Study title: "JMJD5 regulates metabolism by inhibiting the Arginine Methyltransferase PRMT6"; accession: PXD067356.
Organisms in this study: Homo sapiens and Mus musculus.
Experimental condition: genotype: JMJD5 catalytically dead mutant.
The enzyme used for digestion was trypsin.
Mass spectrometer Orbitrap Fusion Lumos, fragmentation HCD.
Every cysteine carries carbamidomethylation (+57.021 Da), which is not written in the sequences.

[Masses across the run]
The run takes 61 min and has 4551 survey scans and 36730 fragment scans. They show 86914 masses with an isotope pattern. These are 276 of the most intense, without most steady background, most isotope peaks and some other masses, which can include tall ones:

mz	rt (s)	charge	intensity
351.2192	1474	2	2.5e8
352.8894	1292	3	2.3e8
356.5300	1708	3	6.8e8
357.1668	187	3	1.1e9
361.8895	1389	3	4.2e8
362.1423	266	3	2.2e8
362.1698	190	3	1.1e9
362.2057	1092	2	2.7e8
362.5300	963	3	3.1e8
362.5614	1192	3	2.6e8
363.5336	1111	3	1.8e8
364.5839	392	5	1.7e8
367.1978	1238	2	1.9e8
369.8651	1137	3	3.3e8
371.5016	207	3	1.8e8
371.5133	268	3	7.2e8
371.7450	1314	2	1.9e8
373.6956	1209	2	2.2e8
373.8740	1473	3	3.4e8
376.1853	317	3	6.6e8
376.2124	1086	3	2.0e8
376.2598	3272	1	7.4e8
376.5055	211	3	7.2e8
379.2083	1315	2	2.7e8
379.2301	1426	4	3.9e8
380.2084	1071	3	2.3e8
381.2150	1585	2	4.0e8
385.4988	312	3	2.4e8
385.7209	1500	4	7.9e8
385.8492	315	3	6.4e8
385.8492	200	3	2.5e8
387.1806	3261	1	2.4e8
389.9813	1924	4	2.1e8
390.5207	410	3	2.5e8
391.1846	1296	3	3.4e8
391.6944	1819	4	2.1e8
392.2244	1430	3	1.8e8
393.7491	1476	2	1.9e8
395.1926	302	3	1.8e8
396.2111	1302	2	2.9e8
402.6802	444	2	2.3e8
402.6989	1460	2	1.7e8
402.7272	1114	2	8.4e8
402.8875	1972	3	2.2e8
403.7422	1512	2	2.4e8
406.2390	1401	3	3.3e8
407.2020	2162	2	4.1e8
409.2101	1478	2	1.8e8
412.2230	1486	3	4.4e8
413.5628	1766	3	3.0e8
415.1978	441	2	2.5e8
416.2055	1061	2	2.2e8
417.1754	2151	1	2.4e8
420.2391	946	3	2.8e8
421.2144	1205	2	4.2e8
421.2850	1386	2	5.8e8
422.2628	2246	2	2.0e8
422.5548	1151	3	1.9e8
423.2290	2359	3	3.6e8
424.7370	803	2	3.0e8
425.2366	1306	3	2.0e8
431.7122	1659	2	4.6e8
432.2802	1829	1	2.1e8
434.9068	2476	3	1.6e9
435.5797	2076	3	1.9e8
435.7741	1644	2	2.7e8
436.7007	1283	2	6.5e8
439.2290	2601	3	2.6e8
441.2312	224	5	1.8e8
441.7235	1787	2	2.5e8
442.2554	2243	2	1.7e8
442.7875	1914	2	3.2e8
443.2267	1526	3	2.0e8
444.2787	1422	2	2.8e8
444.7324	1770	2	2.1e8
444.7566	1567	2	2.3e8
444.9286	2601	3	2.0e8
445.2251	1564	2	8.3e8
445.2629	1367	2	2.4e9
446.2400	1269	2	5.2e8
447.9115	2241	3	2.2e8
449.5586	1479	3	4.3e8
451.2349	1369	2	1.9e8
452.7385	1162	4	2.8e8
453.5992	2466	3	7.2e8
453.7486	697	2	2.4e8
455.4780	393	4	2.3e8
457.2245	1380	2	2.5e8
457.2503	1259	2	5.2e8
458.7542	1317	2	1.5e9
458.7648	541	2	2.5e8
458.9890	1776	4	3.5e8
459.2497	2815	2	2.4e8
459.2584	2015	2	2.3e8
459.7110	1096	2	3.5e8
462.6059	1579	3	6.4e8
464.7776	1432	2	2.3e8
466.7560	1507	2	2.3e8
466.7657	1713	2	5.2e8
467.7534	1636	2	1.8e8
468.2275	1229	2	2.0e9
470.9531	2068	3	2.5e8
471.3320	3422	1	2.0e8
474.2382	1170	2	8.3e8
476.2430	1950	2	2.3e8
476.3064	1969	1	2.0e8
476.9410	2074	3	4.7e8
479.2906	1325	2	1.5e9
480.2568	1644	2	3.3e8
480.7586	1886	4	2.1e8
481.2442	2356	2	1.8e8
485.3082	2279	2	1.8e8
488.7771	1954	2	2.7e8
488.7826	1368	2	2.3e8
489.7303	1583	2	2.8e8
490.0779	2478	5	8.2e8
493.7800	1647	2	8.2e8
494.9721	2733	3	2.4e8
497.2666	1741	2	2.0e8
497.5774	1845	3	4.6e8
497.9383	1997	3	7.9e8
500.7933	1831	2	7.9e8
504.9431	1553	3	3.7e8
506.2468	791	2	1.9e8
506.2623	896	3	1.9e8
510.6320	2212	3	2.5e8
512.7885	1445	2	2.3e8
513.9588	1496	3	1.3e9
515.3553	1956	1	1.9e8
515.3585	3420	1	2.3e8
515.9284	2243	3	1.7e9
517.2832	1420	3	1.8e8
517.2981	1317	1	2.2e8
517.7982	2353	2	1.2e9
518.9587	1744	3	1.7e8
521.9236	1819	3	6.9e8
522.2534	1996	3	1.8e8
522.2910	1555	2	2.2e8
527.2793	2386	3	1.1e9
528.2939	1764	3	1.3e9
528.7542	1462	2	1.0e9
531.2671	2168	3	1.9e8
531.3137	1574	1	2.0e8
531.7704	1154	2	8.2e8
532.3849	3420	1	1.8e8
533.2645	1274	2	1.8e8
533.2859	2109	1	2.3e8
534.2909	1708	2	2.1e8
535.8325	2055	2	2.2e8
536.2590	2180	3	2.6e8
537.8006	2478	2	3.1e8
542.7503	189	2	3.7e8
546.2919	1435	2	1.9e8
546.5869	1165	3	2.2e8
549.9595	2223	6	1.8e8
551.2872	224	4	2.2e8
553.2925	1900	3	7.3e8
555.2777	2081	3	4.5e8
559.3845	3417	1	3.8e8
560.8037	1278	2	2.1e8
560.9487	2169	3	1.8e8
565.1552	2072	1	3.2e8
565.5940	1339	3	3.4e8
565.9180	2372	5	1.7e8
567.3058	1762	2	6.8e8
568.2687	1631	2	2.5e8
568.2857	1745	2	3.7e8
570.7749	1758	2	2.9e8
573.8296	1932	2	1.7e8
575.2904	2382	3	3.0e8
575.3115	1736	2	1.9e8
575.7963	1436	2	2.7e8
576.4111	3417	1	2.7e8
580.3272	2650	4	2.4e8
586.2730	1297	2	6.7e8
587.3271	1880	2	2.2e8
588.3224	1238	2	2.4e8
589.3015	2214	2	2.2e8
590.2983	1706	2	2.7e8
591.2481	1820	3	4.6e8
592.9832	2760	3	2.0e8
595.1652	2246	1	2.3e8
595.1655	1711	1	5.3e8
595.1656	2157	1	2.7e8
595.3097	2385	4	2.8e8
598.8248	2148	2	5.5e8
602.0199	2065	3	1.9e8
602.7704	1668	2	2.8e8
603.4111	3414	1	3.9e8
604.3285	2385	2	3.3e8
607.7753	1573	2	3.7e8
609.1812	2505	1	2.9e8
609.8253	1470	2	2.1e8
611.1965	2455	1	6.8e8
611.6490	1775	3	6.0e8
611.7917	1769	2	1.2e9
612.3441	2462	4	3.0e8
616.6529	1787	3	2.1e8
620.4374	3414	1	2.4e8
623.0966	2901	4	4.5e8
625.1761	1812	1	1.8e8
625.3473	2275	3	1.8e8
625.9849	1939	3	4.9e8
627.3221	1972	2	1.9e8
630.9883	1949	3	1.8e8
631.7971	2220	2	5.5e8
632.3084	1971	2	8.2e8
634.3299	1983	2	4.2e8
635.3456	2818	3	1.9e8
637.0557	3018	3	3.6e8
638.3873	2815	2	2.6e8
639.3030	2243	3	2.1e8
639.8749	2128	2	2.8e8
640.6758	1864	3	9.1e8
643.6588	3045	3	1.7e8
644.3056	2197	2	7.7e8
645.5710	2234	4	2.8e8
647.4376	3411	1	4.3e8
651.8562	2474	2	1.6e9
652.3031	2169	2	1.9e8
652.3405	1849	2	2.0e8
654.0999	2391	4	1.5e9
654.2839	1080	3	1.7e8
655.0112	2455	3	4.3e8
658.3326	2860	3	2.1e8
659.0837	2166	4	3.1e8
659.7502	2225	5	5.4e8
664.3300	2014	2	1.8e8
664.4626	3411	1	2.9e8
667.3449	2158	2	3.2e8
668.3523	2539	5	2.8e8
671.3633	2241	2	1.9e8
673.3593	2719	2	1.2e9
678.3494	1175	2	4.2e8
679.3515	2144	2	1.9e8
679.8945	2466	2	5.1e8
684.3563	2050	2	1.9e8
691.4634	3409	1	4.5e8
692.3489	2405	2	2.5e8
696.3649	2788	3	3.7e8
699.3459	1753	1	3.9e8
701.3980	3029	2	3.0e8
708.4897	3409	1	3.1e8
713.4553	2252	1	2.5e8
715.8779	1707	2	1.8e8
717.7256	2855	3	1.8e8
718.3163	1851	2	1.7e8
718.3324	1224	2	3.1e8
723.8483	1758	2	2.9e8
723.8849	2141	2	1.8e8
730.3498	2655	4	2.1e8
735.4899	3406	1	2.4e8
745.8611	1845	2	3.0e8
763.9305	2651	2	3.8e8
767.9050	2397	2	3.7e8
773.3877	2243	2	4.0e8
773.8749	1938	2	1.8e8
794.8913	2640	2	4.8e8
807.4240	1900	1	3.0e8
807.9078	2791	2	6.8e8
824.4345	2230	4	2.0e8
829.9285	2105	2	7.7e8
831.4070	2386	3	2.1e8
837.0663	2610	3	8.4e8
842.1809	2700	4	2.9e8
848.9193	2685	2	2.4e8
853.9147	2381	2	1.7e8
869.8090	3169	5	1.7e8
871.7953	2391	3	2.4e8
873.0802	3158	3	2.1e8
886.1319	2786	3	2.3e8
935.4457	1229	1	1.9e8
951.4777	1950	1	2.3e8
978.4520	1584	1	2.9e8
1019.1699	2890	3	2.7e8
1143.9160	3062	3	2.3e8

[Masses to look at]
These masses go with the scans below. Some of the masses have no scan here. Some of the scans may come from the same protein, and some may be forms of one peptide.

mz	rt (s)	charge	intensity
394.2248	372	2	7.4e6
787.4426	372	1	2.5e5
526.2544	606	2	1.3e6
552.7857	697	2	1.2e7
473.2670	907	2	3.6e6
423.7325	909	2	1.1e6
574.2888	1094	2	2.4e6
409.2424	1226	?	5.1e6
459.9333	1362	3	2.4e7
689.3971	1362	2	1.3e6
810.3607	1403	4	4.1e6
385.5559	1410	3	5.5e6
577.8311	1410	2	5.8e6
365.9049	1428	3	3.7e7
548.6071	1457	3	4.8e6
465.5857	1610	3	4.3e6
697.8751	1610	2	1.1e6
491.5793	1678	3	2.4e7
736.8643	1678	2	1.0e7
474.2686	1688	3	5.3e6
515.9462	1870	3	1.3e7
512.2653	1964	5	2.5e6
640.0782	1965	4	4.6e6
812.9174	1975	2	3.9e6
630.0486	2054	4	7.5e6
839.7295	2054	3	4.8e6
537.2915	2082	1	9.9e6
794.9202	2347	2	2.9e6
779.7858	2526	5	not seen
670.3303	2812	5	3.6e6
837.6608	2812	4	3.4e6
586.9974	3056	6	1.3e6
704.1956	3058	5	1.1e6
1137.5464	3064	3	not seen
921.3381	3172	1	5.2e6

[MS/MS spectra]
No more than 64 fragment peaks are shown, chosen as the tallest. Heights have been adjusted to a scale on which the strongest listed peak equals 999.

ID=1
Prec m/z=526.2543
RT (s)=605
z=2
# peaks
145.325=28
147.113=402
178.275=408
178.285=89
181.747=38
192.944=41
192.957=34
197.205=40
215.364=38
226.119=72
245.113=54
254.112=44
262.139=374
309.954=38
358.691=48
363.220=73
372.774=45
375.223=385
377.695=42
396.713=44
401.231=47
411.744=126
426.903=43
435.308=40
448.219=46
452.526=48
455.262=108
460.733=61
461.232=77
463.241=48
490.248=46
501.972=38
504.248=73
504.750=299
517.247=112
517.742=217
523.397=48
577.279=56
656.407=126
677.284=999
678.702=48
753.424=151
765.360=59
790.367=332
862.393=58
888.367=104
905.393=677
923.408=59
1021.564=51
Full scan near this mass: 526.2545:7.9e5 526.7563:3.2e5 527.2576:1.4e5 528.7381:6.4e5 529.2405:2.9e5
Best hit: [Carbamyl]-SRSTSDLDK
How sure: 85%
From: Centrosomal protein of 192 kDa (CEP192, Q8TEP8)
Identified fragments: 147.113 (y1) | 262.139 (y2) | 375.223 (y3) | 490.248 (y4) | 577.279 (y5) | 765.360 (y7) | 461.232 (y8²⁺) | 677.284 (b6) | 790.367 (b7) | 905.393 (b8) | 245.113 (y2-NH3) | 888.367 (b8-NH3) | 517.247 (p-H2O²⁺) | 517.742 (p-NH3²⁺)

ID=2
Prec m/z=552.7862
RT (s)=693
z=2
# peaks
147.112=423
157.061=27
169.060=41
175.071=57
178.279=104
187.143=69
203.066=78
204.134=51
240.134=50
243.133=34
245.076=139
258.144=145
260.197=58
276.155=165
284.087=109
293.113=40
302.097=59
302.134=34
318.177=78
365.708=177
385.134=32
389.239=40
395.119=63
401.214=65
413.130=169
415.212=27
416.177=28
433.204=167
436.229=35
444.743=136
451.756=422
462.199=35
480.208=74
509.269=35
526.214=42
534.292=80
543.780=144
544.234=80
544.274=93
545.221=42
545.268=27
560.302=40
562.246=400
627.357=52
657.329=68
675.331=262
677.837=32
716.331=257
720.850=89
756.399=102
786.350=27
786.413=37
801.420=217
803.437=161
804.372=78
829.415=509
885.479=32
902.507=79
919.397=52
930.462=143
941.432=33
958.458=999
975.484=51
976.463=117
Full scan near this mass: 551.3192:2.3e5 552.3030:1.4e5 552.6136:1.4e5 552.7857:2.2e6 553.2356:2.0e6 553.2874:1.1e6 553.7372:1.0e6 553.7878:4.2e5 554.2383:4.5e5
Best hit: SDVSRGNLEK
How sure: 99%
From: Centrosomal protein of 192 kDa (CEP192, Q8TEP8)
Identified fragments: 147.112 (y1) | 276.155 (y2) | 389.239 (y3) | 560.302 (y5) | 803.437 (y7) | 902.507 (y8) | 451.756 (y8²⁺) | 509.269 (y9²⁺) | 203.066 (b2) | 302.134 (b3) | 545.268 (b5) | 716.331 (b7) | 829.415 (b8) | 415.212 (b8²⁺) | 958.458 (b9) | 258.144 (y2-H2O) | 786.413 (y7-NH3) | 885.479 (y8-NH3) | 941.432 (b9-NH3) | 175.071 (a2) | 801.420 (a8) | 930.462 (a9) | 543.780 (p-H2O²⁺) | 544.274 (p-NH3²⁺) | 243.133 (int LE)
Probable second peptide in the scan: EGDELEDNGK (2+), giving 204.134 (y2) | 302.097 (b3) | 318.177 (y3) | 433.204 (y4) | 562.246 (y5) | 675.331 (y6) | 804.372 (y7) | 919.397 (y8)

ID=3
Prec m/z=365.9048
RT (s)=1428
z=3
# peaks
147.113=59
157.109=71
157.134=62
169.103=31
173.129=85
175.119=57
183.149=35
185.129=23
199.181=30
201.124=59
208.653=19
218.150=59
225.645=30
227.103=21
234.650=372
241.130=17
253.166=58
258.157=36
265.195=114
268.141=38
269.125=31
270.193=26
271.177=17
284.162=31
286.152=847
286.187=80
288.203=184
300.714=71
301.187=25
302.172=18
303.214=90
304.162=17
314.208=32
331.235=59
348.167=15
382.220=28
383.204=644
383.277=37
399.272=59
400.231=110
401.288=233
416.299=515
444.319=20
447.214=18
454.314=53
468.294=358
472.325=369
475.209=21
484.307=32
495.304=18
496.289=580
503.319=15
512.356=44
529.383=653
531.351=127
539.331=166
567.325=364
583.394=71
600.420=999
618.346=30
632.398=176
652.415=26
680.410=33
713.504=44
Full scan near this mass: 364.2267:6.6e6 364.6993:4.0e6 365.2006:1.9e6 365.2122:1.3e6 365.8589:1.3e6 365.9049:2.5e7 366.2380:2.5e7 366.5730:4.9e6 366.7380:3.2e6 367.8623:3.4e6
Best hit: REPIALIRK
How sure: 99%
From: Centrosomal protein of 192 kDa (CEP192, Q8TEP8)
Identified fragments: 147.113 (y1) | 303.214 (y2) | 416.299 (y3) | 208.653 (y3²⁺) | 529.383 (y4) | 265.195 (y4²⁺) | 600.420 (y5) | 300.714 (y5²⁺) | 713.504 (y6) | 286.152 (b2) | 383.204 (b3) | 496.289 (b4) | 567.325 (b5) | 680.410 (b6) | 286.187 (y2-NH3) | 399.272 (y3-NH3) | 512.356 (y4-NH3) | 583.394 (y5-NH3) | 268.141 (b2-H2O) | 269.125 (b2-NH3) | 258.157 (a2) | 468.294 (a4) | 539.331 (a5) | 652.415 (a6) | 157.134 (int IA-CO) | 185.129 (int IA) | 227.103 (int EP) | 270.193 (int IR) | 383.277 (int LIR) | 454.314 (int ALIR)

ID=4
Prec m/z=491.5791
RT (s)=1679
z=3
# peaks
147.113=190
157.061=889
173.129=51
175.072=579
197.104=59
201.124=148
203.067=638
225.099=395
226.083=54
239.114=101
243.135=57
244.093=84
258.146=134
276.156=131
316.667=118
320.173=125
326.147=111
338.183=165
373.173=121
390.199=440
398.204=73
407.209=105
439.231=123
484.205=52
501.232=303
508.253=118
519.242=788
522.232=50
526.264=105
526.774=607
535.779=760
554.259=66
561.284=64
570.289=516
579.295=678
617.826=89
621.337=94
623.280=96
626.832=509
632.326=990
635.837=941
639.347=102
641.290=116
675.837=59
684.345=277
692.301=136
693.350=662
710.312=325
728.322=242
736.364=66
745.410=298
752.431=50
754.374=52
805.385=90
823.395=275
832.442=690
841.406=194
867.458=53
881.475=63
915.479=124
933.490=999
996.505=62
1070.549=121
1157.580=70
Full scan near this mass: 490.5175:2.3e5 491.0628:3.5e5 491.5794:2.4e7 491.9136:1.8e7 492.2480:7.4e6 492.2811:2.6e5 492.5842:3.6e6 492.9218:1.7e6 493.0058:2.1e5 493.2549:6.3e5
Best hit: SDLSHTSLLENEK
How sure: 99%
From: Centrosomal protein of 192 kDa (CEP192, Q8TEP8)
Identified fragments: 147.113 (y1) | 276.156 (y2) | 390.199 (y3) | 519.242 (y4) | 632.326 (y5) | 316.667 (y5²⁺) | 745.410 (y6) | 832.442 (y7) | 933.490 (y8) | 1070.549 (y9) | 535.779 (y9²⁺) | 1157.580 (y10) | 579.295 (y10²⁺) | 635.837 (y11²⁺) | 693.350 (y12²⁺) | 203.067 (b2) | 641.290 (b6) | 728.322 (b7) | 841.406 (b8) | 258.146 (y2-H2O) | 373.173 (y3-NH3) | 501.232 (y4-H2O) | 915.479 (y8-H2O) | 526.774 (y9-H2O²⁺) | 570.289 (y10-H2O²⁺) | 626.832 (y11-H2O²⁺) | 684.345 (y12-H2O²⁺) | 522.232 (b5-H2O) | 623.280 (b6-H2O) | 710.312 (b7-H2O) | 823.395 (b8-H2O) | 175.072 (a2) | 173.129 (int LS-CO) | 197.104 (int SH-CO) | 201.124 (int LS) | 225.099 (int SH) | 226.083 (int EN-H2O) | 239.114 (int HT) | 243.135 (int LE) | 244.093 (int EN) | 320.173 (int LSH-H2O) | 326.147 (int SHT) | 338.183 (int LSH) | 439.231 (int LSHT)

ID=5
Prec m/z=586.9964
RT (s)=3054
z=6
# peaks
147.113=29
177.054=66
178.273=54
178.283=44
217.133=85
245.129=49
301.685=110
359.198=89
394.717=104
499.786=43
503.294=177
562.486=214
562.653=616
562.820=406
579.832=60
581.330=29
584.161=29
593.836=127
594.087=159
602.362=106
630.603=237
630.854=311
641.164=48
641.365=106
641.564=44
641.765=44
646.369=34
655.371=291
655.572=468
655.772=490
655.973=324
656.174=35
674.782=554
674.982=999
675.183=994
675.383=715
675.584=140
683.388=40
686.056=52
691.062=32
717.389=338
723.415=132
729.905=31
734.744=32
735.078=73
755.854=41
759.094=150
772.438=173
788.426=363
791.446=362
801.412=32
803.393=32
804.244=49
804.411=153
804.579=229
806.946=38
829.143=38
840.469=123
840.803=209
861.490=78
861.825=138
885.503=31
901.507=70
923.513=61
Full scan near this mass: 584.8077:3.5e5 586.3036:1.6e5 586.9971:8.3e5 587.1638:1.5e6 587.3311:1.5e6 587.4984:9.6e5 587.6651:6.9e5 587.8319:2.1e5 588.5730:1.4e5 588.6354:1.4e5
Best hit: FPAYERVVLREAGFLRPVTIFGPIADVAREK
How sure: 90%
From: Tight junction protein 1 (TJP1, Q07157)
Identified fragments: 147.113 (y1) | 503.294 (y4) | 602.362 (y5) | 301.685 (y5²⁺) | 717.389 (y6) | 359.198 (y6²⁺) | 788.426 (y7) | 394.717 (y7²⁺) | 901.507 (y8) | 499.786 (y9²⁺) | 885.503 (y24³⁺) | 562.486 (y30⁶⁺) | 245.129 (b2) | 734.744 (b19³⁺) | 772.438 (b20³⁺) | 840.469 (b22³⁺) | 217.133 (a2) | 584.161 (p-NH3⁶⁺) | 562.653 (y30⁶⁺ isotope) | 562.820 (y30⁶⁺ 2nd isotope) | 735.078 (b19³⁺ isotope) | 840.803 (b22³⁺ isotope)

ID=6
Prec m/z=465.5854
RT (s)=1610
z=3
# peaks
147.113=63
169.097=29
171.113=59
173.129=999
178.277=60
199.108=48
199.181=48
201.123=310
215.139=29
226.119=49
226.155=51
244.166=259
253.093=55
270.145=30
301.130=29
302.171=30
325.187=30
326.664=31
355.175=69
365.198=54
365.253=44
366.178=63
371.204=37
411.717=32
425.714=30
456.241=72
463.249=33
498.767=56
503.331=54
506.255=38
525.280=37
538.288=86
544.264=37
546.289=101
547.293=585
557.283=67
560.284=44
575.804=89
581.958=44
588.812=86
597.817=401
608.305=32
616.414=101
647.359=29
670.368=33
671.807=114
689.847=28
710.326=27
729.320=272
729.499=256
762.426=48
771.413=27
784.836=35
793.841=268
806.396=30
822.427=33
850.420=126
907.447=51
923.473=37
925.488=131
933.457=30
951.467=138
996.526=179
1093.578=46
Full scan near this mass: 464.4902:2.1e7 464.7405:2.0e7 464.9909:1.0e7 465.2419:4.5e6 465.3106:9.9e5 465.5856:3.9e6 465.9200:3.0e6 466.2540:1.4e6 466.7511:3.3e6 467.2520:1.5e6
Best hit: TVTPAYNRFTPK
How sure: 99%
From: Tight junction protein 1 (TJP1, Q07157)
Identified fragments: 147.113 (y1) | 244.166 (y2) | 762.426 (y6) | 925.488 (y7) | 463.249 (y7²⁺) | 996.526 (y8) | 498.767 (y8²⁺) | 1093.578 (y9) | 547.293 (y9²⁺) | 365.198 (y9³⁺) | 597.817 (y10²⁺) | 201.123 (b2) | 302.171 (b3) | 226.155 (y2-H2O) | 538.288 (y9-H2O²⁺) | 588.812 (y10-H2O²⁺) | 173.129 (a2) | 169.097 (int PA) | 171.113 (int TP-CO) | 199.108 (int TP) | 270.145 (int TPA)

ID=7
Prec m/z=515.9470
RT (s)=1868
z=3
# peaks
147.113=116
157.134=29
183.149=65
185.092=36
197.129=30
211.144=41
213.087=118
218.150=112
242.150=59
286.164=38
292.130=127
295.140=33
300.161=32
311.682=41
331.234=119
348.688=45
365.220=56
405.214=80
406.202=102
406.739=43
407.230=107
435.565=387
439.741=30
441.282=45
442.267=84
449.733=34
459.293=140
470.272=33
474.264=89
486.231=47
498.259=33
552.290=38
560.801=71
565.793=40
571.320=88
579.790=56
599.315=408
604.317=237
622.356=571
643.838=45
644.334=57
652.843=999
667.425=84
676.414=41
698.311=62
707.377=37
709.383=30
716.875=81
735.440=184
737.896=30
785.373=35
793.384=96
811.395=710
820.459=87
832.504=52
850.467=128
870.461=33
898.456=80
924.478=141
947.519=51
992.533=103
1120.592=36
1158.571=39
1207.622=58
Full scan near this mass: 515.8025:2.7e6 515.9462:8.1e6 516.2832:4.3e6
Best hit: LAREEPDIYQIAK
How sure: 99%
From: Tight junction protein 1 (TJP1, Q07157)
Identified fragments: 147.113 (y1) | 218.150 (y2) | 331.234 (y3) | 459.293 (y4) | 622.356 (y5) | 311.682 (y5²⁺) | 735.440 (y6) | 850.467 (y7) | 947.519 (y8) | 474.264 (y8²⁺) | 716.875 (y12²⁺) | 470.272 (b4) | 599.315 (b5) | 300.161 (b5²⁺) | 348.688 (b6²⁺) | 811.395 (b7) | 406.202 (b7²⁺) | 924.478 (b8) | 441.282 (y4-H2O) | 442.267 (y4-NH3) | 793.384 (b7-H2O) | 157.134 (a2) | 571.320 (a5) | 185.092 (int PD-CO) | 213.087 (int PD) | 242.150 (int QI) | 292.130 (int YQ) | 405.214 (int IYQ) | 486.231 (int AREE)

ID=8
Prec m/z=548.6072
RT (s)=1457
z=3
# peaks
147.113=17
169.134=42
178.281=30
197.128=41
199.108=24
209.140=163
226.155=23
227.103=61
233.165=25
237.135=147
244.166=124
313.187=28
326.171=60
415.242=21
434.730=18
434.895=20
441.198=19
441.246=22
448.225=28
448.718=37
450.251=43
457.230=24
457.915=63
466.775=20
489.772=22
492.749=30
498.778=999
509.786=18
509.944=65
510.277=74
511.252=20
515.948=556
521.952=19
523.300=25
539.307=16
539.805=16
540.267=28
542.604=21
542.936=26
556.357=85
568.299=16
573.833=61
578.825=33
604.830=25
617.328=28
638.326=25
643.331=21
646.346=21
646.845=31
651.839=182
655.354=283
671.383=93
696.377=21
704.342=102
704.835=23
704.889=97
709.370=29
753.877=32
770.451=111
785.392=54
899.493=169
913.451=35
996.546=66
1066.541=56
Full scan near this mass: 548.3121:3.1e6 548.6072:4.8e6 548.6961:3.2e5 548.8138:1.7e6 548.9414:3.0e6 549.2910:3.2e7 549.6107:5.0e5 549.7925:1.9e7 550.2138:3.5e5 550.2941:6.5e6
Best hit: HVTFENHRIVS[Phospho]PK
How sure: 99%
From: Centrosomal protein of 192 kDa (CEP192, Q8TEP8)
Identified fragments: 147.113 (y1) | 244.166 (y2) | 704.342 (y11²⁺) | 753.877 (y12²⁺) | 237.135 (b2) | 511.252 (b8²⁺) | 617.328 (b10²⁺) | 226.155 (y2-H2O) | 313.187 (y3-H3PO4) | 466.775 (y8-H3PO4²⁺) | 604.830 (y10-H3PO4²⁺) | 655.354 (y11-H3PO4²⁺) | 704.889 (y12-H3PO4²⁺) | 651.839 (b11-H3PO4²⁺) | 209.140 (a2) | 515.948 (p-H3PO4³⁺) | 542.604 (p-H2O³⁺) | 542.936 (p-NH3³⁺)

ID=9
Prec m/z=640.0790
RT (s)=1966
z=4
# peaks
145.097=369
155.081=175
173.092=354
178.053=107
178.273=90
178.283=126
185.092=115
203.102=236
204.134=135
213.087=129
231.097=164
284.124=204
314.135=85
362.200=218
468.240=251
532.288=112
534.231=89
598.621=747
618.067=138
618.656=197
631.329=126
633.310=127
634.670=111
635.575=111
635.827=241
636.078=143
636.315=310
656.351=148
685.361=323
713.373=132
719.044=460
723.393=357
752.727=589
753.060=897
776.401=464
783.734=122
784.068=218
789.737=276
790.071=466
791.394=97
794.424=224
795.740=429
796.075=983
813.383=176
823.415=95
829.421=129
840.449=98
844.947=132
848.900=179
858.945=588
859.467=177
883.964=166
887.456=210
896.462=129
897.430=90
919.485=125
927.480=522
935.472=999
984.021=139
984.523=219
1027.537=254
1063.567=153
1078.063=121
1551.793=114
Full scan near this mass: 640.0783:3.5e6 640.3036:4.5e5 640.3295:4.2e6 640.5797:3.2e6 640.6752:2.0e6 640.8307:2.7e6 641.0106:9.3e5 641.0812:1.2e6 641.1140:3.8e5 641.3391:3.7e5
Best hit: ATETTSLSSKPEYVKPDFRWSK
How sure: 99%
From: Centrosomal protein of 192 kDa (CEP192, Q8TEP8)
Identified fragments: 723.393 (y5) | 362.200 (y5²⁺) | 935.472 (y7) | 468.240 (y7²⁺) | 1063.567 (y8) | 532.288 (y8²⁺) | 1551.793 (y12) | 776.401 (y12²⁺) | 840.449 (y13²⁺) | 883.964 (y14²⁺) | 927.480 (y15²⁺) | 618.656 (y15³⁺) | 984.021 (y16²⁺) | 656.351 (y16³⁺) | 1027.537 (y17²⁺) | 685.361 (y17³⁺) | 1078.063 (y18²⁺) | 719.044 (y18³⁺) | 752.727 (y19³⁺) | 795.740 (y20³⁺) | 829.421 (y21³⁺) | 173.092 (b2) | 155.081 (b2-H2O) | 284.124 (b3-H2O) | 145.097 (a2) | 635.575 (p-H2O⁴⁺) | 635.827 (p-NH3⁴⁺) | 185.092 (int PD-CO) | 203.102 (int TT) | 213.087 (int PD) | 231.097 (int TE) | 636.078 (p-NH3⁴⁺ isotope) | 753.060 (y19³⁺ isotope) | 796.075 (y20³⁺ isotope) | 984.523 (y16²⁺ isotope)

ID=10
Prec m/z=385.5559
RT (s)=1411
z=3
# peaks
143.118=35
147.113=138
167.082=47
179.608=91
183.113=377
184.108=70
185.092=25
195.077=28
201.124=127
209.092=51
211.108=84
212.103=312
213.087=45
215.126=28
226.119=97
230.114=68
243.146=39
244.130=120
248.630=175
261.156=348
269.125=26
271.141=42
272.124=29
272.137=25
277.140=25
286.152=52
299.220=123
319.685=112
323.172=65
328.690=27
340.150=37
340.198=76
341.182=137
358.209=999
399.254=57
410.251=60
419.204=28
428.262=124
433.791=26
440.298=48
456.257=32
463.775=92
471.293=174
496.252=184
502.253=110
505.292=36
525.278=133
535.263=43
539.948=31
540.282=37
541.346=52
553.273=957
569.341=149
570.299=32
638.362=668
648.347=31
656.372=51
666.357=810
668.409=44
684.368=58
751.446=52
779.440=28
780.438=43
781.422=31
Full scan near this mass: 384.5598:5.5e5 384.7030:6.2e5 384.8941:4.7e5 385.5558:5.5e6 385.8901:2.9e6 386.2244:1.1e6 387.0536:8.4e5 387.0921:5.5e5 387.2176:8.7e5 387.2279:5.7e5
Best hit: EVERGIIPNK
How sure: 99%
From: Tight junction protein 1 (TJP1, Q07157)
Identified fragments: 147.113 (y1) | 261.156 (y2) | 358.209 (y3) | 179.608 (y3²⁺) | 471.293 (y4) | 399.254 (y7²⁺) | 463.775 (y8²⁺) | 684.368 (b6) | 243.146 (y2-H2O) | 244.130 (y2-NH3) | 340.198 (y3-H2O) | 341.182 (y3-NH3) | 211.108 (b2-H2O) | 340.150 (b3-H2O) | 496.252 (b4-H2O) | 248.630 (b4-H2O²⁺) | 553.273 (b5-H2O) | 277.140 (b5-H2O²⁺) | 666.357 (b6-H2O) | 779.440 (b7-H2O) | 201.124 (a2) | 656.372 (a6) | 184.108 (int PN-CO) | 212.103 (int PN) | 286.152 (int ER) | 440.298 (int RGII) | 456.257 (int ERGI)

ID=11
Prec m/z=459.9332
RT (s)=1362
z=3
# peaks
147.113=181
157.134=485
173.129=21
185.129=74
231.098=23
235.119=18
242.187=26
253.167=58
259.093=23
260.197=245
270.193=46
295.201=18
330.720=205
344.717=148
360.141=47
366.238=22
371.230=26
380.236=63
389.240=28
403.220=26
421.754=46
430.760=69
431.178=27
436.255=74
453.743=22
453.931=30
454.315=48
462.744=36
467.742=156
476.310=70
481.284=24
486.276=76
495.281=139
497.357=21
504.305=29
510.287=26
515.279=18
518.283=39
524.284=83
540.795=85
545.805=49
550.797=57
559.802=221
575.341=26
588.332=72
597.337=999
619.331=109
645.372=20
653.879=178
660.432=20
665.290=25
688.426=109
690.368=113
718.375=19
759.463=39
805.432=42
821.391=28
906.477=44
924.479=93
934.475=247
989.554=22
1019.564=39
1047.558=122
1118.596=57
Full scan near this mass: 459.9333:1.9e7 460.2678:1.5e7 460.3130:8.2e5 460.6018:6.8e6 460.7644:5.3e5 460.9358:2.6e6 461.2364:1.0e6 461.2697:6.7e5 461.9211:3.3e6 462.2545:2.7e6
Best hit: AIIRPHATEEIK
How sure: 99%
From: Centrosomal protein of 192 kDa (CEP192, Q8TEP8)
Identified fragments: 147.113 (y1) | 260.197 (y2) | 389.240 (y3) | 518.283 (y4) | 619.331 (y5) | 690.368 (y6) | 924.479 (y8) | 462.744 (y8²⁺) | 540.795 (y9²⁺) | 597.337 (y10²⁺) | 653.879 (y11²⁺) | 436.255 (y11³⁺) | 185.129 (b2) | 454.315 (b4) | 688.426 (b6) | 344.717 (b6²⁺) | 759.463 (b7) | 380.236 (b7²⁺) | 430.760 (b8²⁺) | 989.554 (b9) | 495.281 (b9²⁺) | 1118.596 (b10) | 559.802 (b10²⁺) | 242.187 (y2-H2O) | 371.230 (y3-H2O) | 906.477 (y8-H2O) | 453.743 (y8-H2O²⁺) | 588.332 (y10-H2O²⁺) | 421.754 (b8-H2O²⁺) | 486.276 (b9-H2O²⁺) | 550.797 (b10-H2O²⁺) | 157.134 (a2) | 660.432 (a6) | 453.931 (p-H2O³⁺) | 231.098 (int TE) | 235.119 (int PH) | 259.093 (int EE) | 270.193 (int IR) | 360.141 (int TEE) | 431.178 (int ATEE) | 504.305 (int IRPH) | 665.290 (int PHATEE)

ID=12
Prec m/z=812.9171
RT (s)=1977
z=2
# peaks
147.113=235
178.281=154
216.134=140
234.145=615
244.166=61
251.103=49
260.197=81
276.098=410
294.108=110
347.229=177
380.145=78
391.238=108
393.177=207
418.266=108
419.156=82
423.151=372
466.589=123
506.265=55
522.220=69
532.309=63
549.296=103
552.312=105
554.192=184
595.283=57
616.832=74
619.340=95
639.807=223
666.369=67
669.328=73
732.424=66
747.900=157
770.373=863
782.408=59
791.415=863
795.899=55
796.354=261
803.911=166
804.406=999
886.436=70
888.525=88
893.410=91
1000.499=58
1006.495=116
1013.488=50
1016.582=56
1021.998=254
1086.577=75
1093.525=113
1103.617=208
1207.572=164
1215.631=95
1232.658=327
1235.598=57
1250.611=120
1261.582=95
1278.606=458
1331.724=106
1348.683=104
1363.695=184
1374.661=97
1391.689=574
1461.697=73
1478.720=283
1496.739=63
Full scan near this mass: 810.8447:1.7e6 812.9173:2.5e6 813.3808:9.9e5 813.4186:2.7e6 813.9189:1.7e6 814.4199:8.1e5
Best hit: [Carbamyl]-SYVESQRLSNALSK
How sure: 90%
From: Centrosomal protein of 192 kDa (CEP192, Q8TEP8)
Identified fragments: 147.113 (y1) | 234.145 (y2) | 347.229 (y3) | 418.266 (y4) | 532.309 (y5) | 619.340 (y6) | 732.424 (y7) | 888.525 (y8) | 1016.582 (y9) | 1103.617 (y10) | 552.312 (y10²⁺) | 1232.658 (y11) | 616.832 (y11²⁺) | 1331.724 (y12) | 666.369 (y12²⁺) | 747.900 (y13²⁺) | 294.108 (b2) | 393.177 (b3) | 522.220 (b4) | 893.410 (b7) | 1006.495 (b8) | 1093.525 (b9) | 1207.572 (b10) | 1278.606 (b11) | 639.807 (b11²⁺) | 1391.689 (b12) | 1478.720 (b13) | 216.134 (y2-H2O) | 1215.631 (y11-NH3) | 276.098 (b2-H2O) | 595.283 (b10-H2O²⁺) | 1261.582 (b11-NH3) | 1374.661 (b12-NH3) | 1461.697 (b13-NH3) | 1250.611 (a11) | 1363.695 (a12) | 803.911 (p-H2O²⁺) | 804.406 (p-NH3²⁺)

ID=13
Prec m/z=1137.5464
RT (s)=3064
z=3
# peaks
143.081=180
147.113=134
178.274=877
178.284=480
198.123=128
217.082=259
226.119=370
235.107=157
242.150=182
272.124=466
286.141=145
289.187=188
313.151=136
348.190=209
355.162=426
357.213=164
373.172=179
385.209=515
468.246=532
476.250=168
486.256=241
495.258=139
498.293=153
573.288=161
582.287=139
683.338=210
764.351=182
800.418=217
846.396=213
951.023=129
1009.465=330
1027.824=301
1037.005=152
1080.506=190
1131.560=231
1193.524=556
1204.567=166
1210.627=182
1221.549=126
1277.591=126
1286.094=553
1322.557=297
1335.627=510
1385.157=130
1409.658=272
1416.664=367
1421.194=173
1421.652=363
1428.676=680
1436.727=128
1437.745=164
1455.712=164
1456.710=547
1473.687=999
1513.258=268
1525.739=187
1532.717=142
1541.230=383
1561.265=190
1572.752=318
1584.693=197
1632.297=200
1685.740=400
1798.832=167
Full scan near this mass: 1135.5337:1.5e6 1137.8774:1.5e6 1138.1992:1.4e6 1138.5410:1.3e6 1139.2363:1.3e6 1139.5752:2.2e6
Best hit: TDLPQSVVYQNEEGRWVTDLAYYTSFNSK
How sure: 99%
From: Centrosomal protein of 192 kDa (CEP192, Q8TEP8)
Identified fragments: 147.113 (y1) | 348.190 (y3) | 495.258 (y4) | 582.287 (y5) | 683.338 (y6) | 846.396 (y7) | 1009.465 (y8) | 1080.506 (y9) | 1409.658 (y12) | 1204.567 (y20²⁺) | 1286.094 (y21²⁺) | 1335.627 (y22²⁺) | 1385.157 (y23²⁺) | 1428.676 (y24²⁺) | 1541.230 (y26²⁺) | 1027.824 (y26³⁺) | 217.082 (b2) | 1131.560 (b10) | 1277.591 (y21-NH3²⁺) | 1532.717 (y26-NH3²⁺) | 313.151 (int PQS)

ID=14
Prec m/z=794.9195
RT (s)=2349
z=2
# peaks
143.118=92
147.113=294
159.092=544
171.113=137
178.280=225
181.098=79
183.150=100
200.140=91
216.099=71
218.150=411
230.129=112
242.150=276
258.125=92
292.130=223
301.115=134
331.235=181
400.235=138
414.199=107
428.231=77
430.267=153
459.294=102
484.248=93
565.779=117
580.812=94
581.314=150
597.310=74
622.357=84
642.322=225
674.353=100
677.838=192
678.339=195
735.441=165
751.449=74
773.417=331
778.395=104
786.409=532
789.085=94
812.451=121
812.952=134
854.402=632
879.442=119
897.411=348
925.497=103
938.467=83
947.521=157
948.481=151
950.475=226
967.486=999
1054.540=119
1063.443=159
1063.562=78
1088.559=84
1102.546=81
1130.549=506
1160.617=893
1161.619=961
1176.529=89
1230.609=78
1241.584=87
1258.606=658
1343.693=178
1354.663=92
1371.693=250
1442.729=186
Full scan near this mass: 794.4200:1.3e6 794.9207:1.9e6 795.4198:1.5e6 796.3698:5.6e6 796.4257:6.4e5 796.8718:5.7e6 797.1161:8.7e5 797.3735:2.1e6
Best hit: no reliable match

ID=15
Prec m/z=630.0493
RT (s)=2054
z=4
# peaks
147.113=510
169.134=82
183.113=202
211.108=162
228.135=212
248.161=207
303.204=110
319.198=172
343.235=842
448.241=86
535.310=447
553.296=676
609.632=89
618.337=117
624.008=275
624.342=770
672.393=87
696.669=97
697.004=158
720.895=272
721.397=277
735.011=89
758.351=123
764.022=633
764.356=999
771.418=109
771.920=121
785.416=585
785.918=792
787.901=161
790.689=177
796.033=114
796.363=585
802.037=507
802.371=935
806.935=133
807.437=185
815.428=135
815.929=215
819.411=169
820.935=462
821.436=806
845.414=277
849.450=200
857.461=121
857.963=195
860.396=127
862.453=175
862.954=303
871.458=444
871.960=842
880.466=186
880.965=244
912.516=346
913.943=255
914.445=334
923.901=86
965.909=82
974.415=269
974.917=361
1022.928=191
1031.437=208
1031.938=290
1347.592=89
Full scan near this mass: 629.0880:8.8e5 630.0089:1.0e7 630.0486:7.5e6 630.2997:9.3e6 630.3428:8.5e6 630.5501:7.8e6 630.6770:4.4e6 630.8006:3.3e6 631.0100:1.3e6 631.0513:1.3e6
Best hit: LNSDNFHDANANRGGFDLTDPVK
How sure: 90%
From: Centrosomal protein of 192 kDa (CEP192, Q8TEP8)
Identified fragments: 147.113 (y1) | 343.235 (y3) | 672.393 (y6) | 787.901 (y15²⁺) | 845.414 (y16²⁺) | 913.943 (y17²⁺) | 609.632 (y17³⁺) | 696.669 (y19³⁺) | 735.011 (y20³⁺) | 764.022 (y21³⁺) | 802.037 (y22³⁺) | 228.135 (b2) | 211.108 (b2-NH3) | 697.004 (y19³⁺ isotope) | 764.356 (y21³⁺ isotope) | 802.371 (y22³⁺ isotope) | 914.445 (y17²⁺ isotope)

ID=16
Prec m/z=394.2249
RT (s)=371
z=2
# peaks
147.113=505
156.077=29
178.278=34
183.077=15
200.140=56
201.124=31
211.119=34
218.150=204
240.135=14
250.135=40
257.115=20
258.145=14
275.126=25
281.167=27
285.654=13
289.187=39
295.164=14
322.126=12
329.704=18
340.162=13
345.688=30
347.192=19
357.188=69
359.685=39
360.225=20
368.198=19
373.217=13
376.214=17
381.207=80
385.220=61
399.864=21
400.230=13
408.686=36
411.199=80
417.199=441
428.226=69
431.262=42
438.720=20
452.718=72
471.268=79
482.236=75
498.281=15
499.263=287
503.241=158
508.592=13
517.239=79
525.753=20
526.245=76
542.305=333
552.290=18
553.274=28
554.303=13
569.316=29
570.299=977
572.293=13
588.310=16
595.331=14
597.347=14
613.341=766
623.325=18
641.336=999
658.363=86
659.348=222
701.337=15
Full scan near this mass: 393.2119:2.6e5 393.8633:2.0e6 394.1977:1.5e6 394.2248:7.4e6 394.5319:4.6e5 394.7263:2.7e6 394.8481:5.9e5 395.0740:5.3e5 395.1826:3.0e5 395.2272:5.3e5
Best hit: [Acetyl]-SARAAAAK
How sure: 99%
From: Tight junction protein 1 (TJP1, Q07157)
Identified fragments: 147.113 (y1) | 218.150 (y2) | 289.187 (y3) | 360.225 (y4) | 431.262 (y5) | 329.704 (y7²⁺) | 357.188 (b3) | 428.226 (b4) | 499.263 (b5) | 250.135 (b5²⁺) | 570.299 (b6) | 285.654 (b6²⁺) | 641.336 (b7) | 200.140 (y2-H2O) | 201.124 (y2-NH3) | 183.077 (b2-H2O) | 340.162 (b3-NH3) | 411.199 (b4-NH3) | 482.236 (b5-NH3) | 552.290 (b6-H2O) | 553.274 (b6-NH3) | 623.325 (b7-H2O) | 400.230 (a4) | 471.268 (a5) | 542.305 (a6) | 613.341 (a7) | 385.220 (p-H2O²⁺)

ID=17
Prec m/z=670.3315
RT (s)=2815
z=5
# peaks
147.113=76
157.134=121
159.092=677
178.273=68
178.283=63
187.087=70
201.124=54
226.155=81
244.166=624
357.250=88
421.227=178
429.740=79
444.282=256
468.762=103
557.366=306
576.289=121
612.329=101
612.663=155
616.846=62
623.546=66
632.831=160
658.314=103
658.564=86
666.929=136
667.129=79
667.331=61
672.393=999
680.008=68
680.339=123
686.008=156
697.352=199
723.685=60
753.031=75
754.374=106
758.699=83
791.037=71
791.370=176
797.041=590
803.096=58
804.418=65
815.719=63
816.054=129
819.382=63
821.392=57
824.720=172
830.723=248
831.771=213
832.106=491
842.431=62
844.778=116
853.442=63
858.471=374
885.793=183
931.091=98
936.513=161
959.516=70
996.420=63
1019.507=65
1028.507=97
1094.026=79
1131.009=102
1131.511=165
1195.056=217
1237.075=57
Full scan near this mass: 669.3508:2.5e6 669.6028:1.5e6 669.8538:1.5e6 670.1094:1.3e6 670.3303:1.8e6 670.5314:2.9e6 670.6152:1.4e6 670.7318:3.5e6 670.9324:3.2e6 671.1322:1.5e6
Best hit: KTEVSRYESALENFSRASMSDTWDLSLPK
How sure: 99%
From: Centrosomal protein of 192 kDa (CEP192, Q8TEP8)
Identified fragments: 147.113 (y1) | 244.166 (y2) | 357.250 (y3) | 444.282 (y4) | 557.366 (y5) | 672.393 (y6) | 858.471 (y7) | 429.740 (y7²⁺) | 959.516 (y8) | 576.289 (b10²⁺) | 632.831 (b11²⁺) | 697.352 (b12²⁺) | 754.374 (b13²⁺) | 1028.507 (b18²⁺) | 686.008 (b18³⁺) | 1094.026 (b19²⁺) | 758.699 (b20³⁺) | 1195.056 (b21²⁺) | 797.041 (b21³⁺) | 830.723 (b22³⁺) | 931.091 (b24³⁺) | 226.155 (y2-H2O) | 421.227 (y7-NH3²⁺) | 1019.507 (b18-H2O²⁺) | 1237.075 (b22-NH3²⁺) | 666.929 (p-NH3⁵⁺) | 201.124 (int LS) | 159.092 (immonium W) | 667.129 (p-NH3⁵⁺ isotope) | 667.331 (p-NH3⁵⁺ 2nd isotope)

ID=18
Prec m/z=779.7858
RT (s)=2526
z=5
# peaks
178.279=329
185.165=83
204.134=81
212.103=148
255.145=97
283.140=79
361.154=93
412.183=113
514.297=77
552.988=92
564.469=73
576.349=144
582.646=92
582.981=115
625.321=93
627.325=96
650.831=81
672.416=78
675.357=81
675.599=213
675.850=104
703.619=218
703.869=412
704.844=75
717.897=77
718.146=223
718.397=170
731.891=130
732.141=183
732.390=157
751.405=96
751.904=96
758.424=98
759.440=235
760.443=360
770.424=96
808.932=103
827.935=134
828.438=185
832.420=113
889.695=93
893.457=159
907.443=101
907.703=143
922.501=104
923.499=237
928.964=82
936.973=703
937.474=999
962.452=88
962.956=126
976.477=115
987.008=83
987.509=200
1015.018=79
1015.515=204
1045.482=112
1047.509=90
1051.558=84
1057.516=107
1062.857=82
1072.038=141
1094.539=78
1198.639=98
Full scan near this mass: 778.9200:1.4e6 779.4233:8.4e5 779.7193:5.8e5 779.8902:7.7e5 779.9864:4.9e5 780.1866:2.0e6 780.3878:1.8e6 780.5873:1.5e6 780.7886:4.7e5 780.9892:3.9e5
Best hit: GGPAEGQLQENDRVAMVNGVSMDNVEHAFAVQQLRK
How sure: 90%
From: Tight junction protein 1 (TJP1, Q07157)
Identified fragments: 672.416 (y5) | 770.424 (y13²⁺) | 827.935 (y14²⁺) | 893.457 (y15²⁺) | 936.973 (y16²⁺) | 1015.018 (y18²⁺) | 1072.038 (y19²⁺) | 212.103 (b3) | 283.140 (b4) | 412.183 (b5) | 962.452 (b19²⁺) | 255.145 (a4) | 828.438 (y14²⁺ isotope) | 937.474 (y16²⁺ isotope) | 962.956 (b19²⁺ isotope)

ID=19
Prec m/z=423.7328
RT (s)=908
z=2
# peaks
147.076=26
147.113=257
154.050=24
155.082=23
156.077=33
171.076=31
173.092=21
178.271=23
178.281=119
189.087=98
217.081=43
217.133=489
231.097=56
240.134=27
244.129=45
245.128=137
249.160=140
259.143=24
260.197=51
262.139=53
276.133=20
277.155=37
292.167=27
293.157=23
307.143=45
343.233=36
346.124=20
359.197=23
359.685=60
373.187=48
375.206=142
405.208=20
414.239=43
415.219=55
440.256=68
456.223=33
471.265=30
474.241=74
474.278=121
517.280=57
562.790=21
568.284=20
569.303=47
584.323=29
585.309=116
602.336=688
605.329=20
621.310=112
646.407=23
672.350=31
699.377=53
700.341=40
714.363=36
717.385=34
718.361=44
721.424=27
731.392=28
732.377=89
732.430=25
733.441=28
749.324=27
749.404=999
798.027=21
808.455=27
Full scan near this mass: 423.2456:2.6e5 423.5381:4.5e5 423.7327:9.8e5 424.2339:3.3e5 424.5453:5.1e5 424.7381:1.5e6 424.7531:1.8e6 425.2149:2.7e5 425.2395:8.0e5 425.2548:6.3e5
Best hit: PFQNRGK
How sure: 90%
From: Centrosomal protein of 192 kDa (CEP192, Q8TEP8)
Identified fragments: 147.113 (y1) | 474.278 (y4) | 602.336 (y5) | 749.404 (y6) | 375.206 (y6²⁺) | 245.128 (b2) | 373.187 (b3) | 585.309 (y5-NH3) | 293.157 (y5-NH3²⁺) | 732.377 (y6-NH3) | 217.133 (a2) | 415.219 (p-NH3²⁺) | 276.133 (int FQ)

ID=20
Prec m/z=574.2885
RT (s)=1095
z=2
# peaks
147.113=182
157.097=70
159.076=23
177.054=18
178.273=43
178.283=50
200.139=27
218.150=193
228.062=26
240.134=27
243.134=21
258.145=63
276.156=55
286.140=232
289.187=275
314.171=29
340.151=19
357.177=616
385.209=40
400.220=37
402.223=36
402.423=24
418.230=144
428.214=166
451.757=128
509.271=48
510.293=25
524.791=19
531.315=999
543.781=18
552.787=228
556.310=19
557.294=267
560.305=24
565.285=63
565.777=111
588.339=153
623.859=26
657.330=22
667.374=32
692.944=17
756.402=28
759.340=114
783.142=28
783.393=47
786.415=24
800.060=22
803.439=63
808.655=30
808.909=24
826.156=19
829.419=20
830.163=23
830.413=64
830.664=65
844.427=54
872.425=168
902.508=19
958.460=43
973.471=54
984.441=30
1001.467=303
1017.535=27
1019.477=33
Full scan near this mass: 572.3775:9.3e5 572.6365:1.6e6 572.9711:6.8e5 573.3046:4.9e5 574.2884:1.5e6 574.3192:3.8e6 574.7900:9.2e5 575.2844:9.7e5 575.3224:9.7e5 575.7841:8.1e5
Relative to scan 2, this peptide measures about 43.00 Da heavier. The peaks in common include scan 2's y1, y2, y5, y7, y8, y8²⁺ and y9²⁺. Shifted by that mass: scan 2's b7 to 759.340, b8 to 872.425, b9 to 1001.467.
Best hit: [Carbamyl]-SDVSRGNLEK
How sure: 90%
From: Centrosomal protein of 192 kDa (CEP192, Q8TEP8)
Identified fragments: 147.113 (y1) | 276.156 (y2) | 560.305 (y5) | 803.439 (y7) | 402.223 (y7²⁺) | 902.508 (y8) | 451.757 (y8²⁺) | 1017.535 (y9) | 509.271 (y9²⁺) | 759.340 (b7) | 872.425 (b8) | 1001.467 (b9) | 258.145 (y2-H2O) | 786.415 (y7-NH3) | 228.062 (b2-H2O) | 984.441 (b9-NH3) | 844.427 (a8) | 973.471 (a9) | 565.285 (p-H2O²⁺) | 565.777 (p-NH3²⁺) | 357.177 (int NLE)

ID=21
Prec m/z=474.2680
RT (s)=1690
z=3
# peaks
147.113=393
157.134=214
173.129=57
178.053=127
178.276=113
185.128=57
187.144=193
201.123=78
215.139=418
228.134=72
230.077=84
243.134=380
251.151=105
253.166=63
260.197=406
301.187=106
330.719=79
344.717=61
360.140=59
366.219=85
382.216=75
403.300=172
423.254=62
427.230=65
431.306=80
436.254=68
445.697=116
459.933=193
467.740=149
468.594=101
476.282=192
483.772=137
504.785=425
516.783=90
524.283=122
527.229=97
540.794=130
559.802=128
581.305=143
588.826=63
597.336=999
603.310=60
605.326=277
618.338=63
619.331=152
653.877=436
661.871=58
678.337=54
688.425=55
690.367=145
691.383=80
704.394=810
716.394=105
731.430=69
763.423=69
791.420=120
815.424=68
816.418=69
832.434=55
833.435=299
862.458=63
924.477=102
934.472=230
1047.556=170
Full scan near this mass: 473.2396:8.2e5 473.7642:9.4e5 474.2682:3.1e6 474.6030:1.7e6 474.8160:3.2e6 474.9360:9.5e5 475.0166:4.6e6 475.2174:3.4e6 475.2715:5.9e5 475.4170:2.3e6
Against scan 11, this peptide measures about 43.00 Da heavier. The peaks in common include scan 11's y2, y5, y6, y8, y9²⁺, y10²⁺, y11²⁺ and y11³⁺. Shifted by that mass, divided by the ion's charge: scan 11's b2 to 228.134, b6 to 731.430, b6²⁺ to 366.219, b9²⁺ to 516.783, b10²⁺ to 581.305.
Best hit: [Carbamyl]-AIIRPHATEEIK
How sure: 80%
From: Centrosomal protein of 192 kDa (CEP192, Q8TEP8), if the peptide is right
Identified fragments: 147.113 (y1) | 260.197 (y2) | 619.331 (y5) | 690.367 (y6) | 924.477 (y8) | 540.794 (y9²⁺) | 597.336 (y10²⁺) | 653.877 (y11²⁺) | 436.254 (y11³⁺) | 228.134 (b2) | 731.430 (b6) | 366.219 (b6²⁺) | 516.783 (b9²⁺) | 581.305 (b10²⁺) | 588.826 (y10-NH3²⁺) | 468.594 (p-NH3³⁺) | 360.140 (int TEE)

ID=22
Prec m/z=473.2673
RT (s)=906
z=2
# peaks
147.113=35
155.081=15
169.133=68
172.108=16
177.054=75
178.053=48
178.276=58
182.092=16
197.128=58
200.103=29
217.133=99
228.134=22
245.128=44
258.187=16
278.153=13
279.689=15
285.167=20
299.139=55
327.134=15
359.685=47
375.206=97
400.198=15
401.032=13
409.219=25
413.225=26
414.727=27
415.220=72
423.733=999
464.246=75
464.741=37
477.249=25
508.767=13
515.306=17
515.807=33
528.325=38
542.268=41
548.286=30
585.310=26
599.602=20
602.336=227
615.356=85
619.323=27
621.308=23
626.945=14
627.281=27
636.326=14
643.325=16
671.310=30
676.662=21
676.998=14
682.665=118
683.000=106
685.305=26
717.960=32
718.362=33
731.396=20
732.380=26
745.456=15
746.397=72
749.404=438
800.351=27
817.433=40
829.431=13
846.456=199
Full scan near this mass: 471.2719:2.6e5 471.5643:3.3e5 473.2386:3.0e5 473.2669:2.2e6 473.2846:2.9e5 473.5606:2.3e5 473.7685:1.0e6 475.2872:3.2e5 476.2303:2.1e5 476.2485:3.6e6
Relative to scan 19, this peptide measures about 99.07 Da heavier. The two peak together, so the shorter may have broken off the longer in the ion source. Recurring here: scan 19's y1, y5, y6 and y6²⁺.
Best hit: VPFQNRGK
How sure: 98%
From: Centrosomal protein of 192 kDa (CEP192, Q8TEP8)
Identified fragments: 147.113 (y1) | 602.336 (y5) | 749.404 (y6) | 375.206 (y6²⁺) | 846.456 (y7) | 423.733 (y7²⁺) | 197.128 (b2) | 585.310 (y5-NH3) | 732.380 (y6-NH3) | 829.431 (y7-NH3) | 415.220 (y7-NH3²⁺) | 169.133 (a2) | 217.133 (int PF-CO) | 245.128 (int PF)

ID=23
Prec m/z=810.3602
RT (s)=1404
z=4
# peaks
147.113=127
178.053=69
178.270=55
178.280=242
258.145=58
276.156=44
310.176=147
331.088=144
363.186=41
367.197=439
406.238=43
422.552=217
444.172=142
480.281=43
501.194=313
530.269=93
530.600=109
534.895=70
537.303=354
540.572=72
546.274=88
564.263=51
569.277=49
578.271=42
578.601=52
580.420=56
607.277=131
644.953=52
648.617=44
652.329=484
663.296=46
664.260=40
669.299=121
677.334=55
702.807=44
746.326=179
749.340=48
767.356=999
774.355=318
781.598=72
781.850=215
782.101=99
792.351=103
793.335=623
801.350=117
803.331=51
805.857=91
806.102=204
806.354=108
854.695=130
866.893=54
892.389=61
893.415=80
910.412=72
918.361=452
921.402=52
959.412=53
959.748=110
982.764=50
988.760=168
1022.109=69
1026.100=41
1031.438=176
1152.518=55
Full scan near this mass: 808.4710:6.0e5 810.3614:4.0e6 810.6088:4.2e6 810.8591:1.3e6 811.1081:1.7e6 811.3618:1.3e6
Best hit: DCEEIRDNRENQRQNECVSEISNSEK
How sure: 90%
From: Centrosomal protein of 192 kDa (CEP192, Q8TEP8)
Identified fragments: 147.113 (y1) | 276.156 (y2) | 363.186 (y3) | 564.263 (y5) | 893.415 (y8) | 1152.518 (y10) | 774.355 (y19³⁺) | 781.598 (y25⁴⁺) | 803.331 (b6) | 918.361 (b7) | 854.695 (b20³⁺) | 892.389 (b21³⁺) | 921.402 (b22³⁺) | 959.412 (b23³⁺) | 1031.438 (b25³⁺) | 258.145 (y2-H2O) | 805.857 (p-H2O⁴⁺) | 806.102 (p-NH3⁴⁺) | 781.850 (y25⁴⁺ isotope) | 782.101 (y25⁴⁺ 2nd isotope) | 806.354 (p-NH3⁴⁺ isotope) | 959.748 (b23³⁺ isotope)

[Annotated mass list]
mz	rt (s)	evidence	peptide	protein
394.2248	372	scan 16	[Acetyl]-SARAAAAK	TJP1
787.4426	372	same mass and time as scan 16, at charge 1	[Acetyl]-SARAAAAK	TJP1
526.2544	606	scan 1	[Carbamyl]-SRSTSDLDK	CEP192
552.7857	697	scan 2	SDVSRGNLEK	CEP192
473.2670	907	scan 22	VPFQNRGK	CEP192
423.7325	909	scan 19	PFQNRGK	CEP192
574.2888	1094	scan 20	[Carbamyl]-SDVSRGNLEK	CEP192
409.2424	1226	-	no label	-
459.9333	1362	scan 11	AIIRPHATEEIK	CEP192
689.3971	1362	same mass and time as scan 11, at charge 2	AIIRPHATEEIK	CEP192
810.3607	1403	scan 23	DCEEIRDNRENQRQNECVSEISNSEK	CEP192
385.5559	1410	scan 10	EVERGIIPNK	TJP1
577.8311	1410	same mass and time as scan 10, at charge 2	EVERGIIPNK	TJP1
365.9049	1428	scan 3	REPIALIRK	CEP192
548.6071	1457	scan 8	HVTFENHRIVS[Phospho]PK	CEP192
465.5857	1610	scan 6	TVTPAYNRFTPK	TJP1
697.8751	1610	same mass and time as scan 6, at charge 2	TVTPAYNRFTPK	TJP1
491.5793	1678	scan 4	SDLSHTSLLENEK	CEP192
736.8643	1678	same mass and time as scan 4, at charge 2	SDLSHTSLLENEK	CEP192
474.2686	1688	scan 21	[Carbamyl]-AIIRPHATEEIK (uncertain)	CEP192, if the peptide is right
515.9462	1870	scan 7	LAREEPDIYQIAK	TJP1
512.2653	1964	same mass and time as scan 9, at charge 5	ATETTSLSSKPEYVKPDFRWSK	CEP192
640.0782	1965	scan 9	ATETTSLSSKPEYVKPDFRWSK	CEP192
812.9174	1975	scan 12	[Carbamyl]-SYVESQRLSNALSK	CEP192
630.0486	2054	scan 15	LNSDNFHDANANRGGFDLTDPVK	CEP192
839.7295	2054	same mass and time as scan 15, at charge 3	LNSDNFHDANANRGGFDLTDPVK	CEP192
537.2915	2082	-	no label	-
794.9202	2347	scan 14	no label	-
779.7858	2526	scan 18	GGPAEGQLQENDRVAMVNGVSMDNVEHAFAVQQLRK	TJP1
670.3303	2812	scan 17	KTEVSRYESALENFSRASMSDTWDLSLPK	CEP192
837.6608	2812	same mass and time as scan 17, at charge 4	KTEVSRYESALENFSRASMSDTWDLSLPK	CEP192
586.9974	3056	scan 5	FPAYERVVLREAGFLRPVTIFGPIADVAREK	TJP1
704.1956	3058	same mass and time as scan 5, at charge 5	FPAYERVVLREAGFLRPVTIFGPIADVAREK	TJP1
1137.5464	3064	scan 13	TDLPQSVVYQNEEGRWVTDLAYYTSFNSK	CEP192
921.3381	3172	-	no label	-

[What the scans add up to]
- Scans 1, 2, 3, 4, 8, 9, 11, 12, 13, 15, 17, 19, 20, 22 and 23: 14 peptides of Centrosomal protein of 192 kDa (CEP192, Q8TEP8). These scans cover residues 104-117, 190-202, 369-391, 465-493, 563-571, 616-634, 787-815, 923-961, 1094-1101, 1117-1138 and 1434-1445 of its 2537 residues. Scan 21 may belong here too.
- Scans 5, 6, 7, 10, 16 and 18: 6 peptides of Tight junction protein 1 (TJP1, Q07157). These scans cover residues 2-9, 62-97, 568-577, 630-673 and 1519-1530 of its 1748 residues.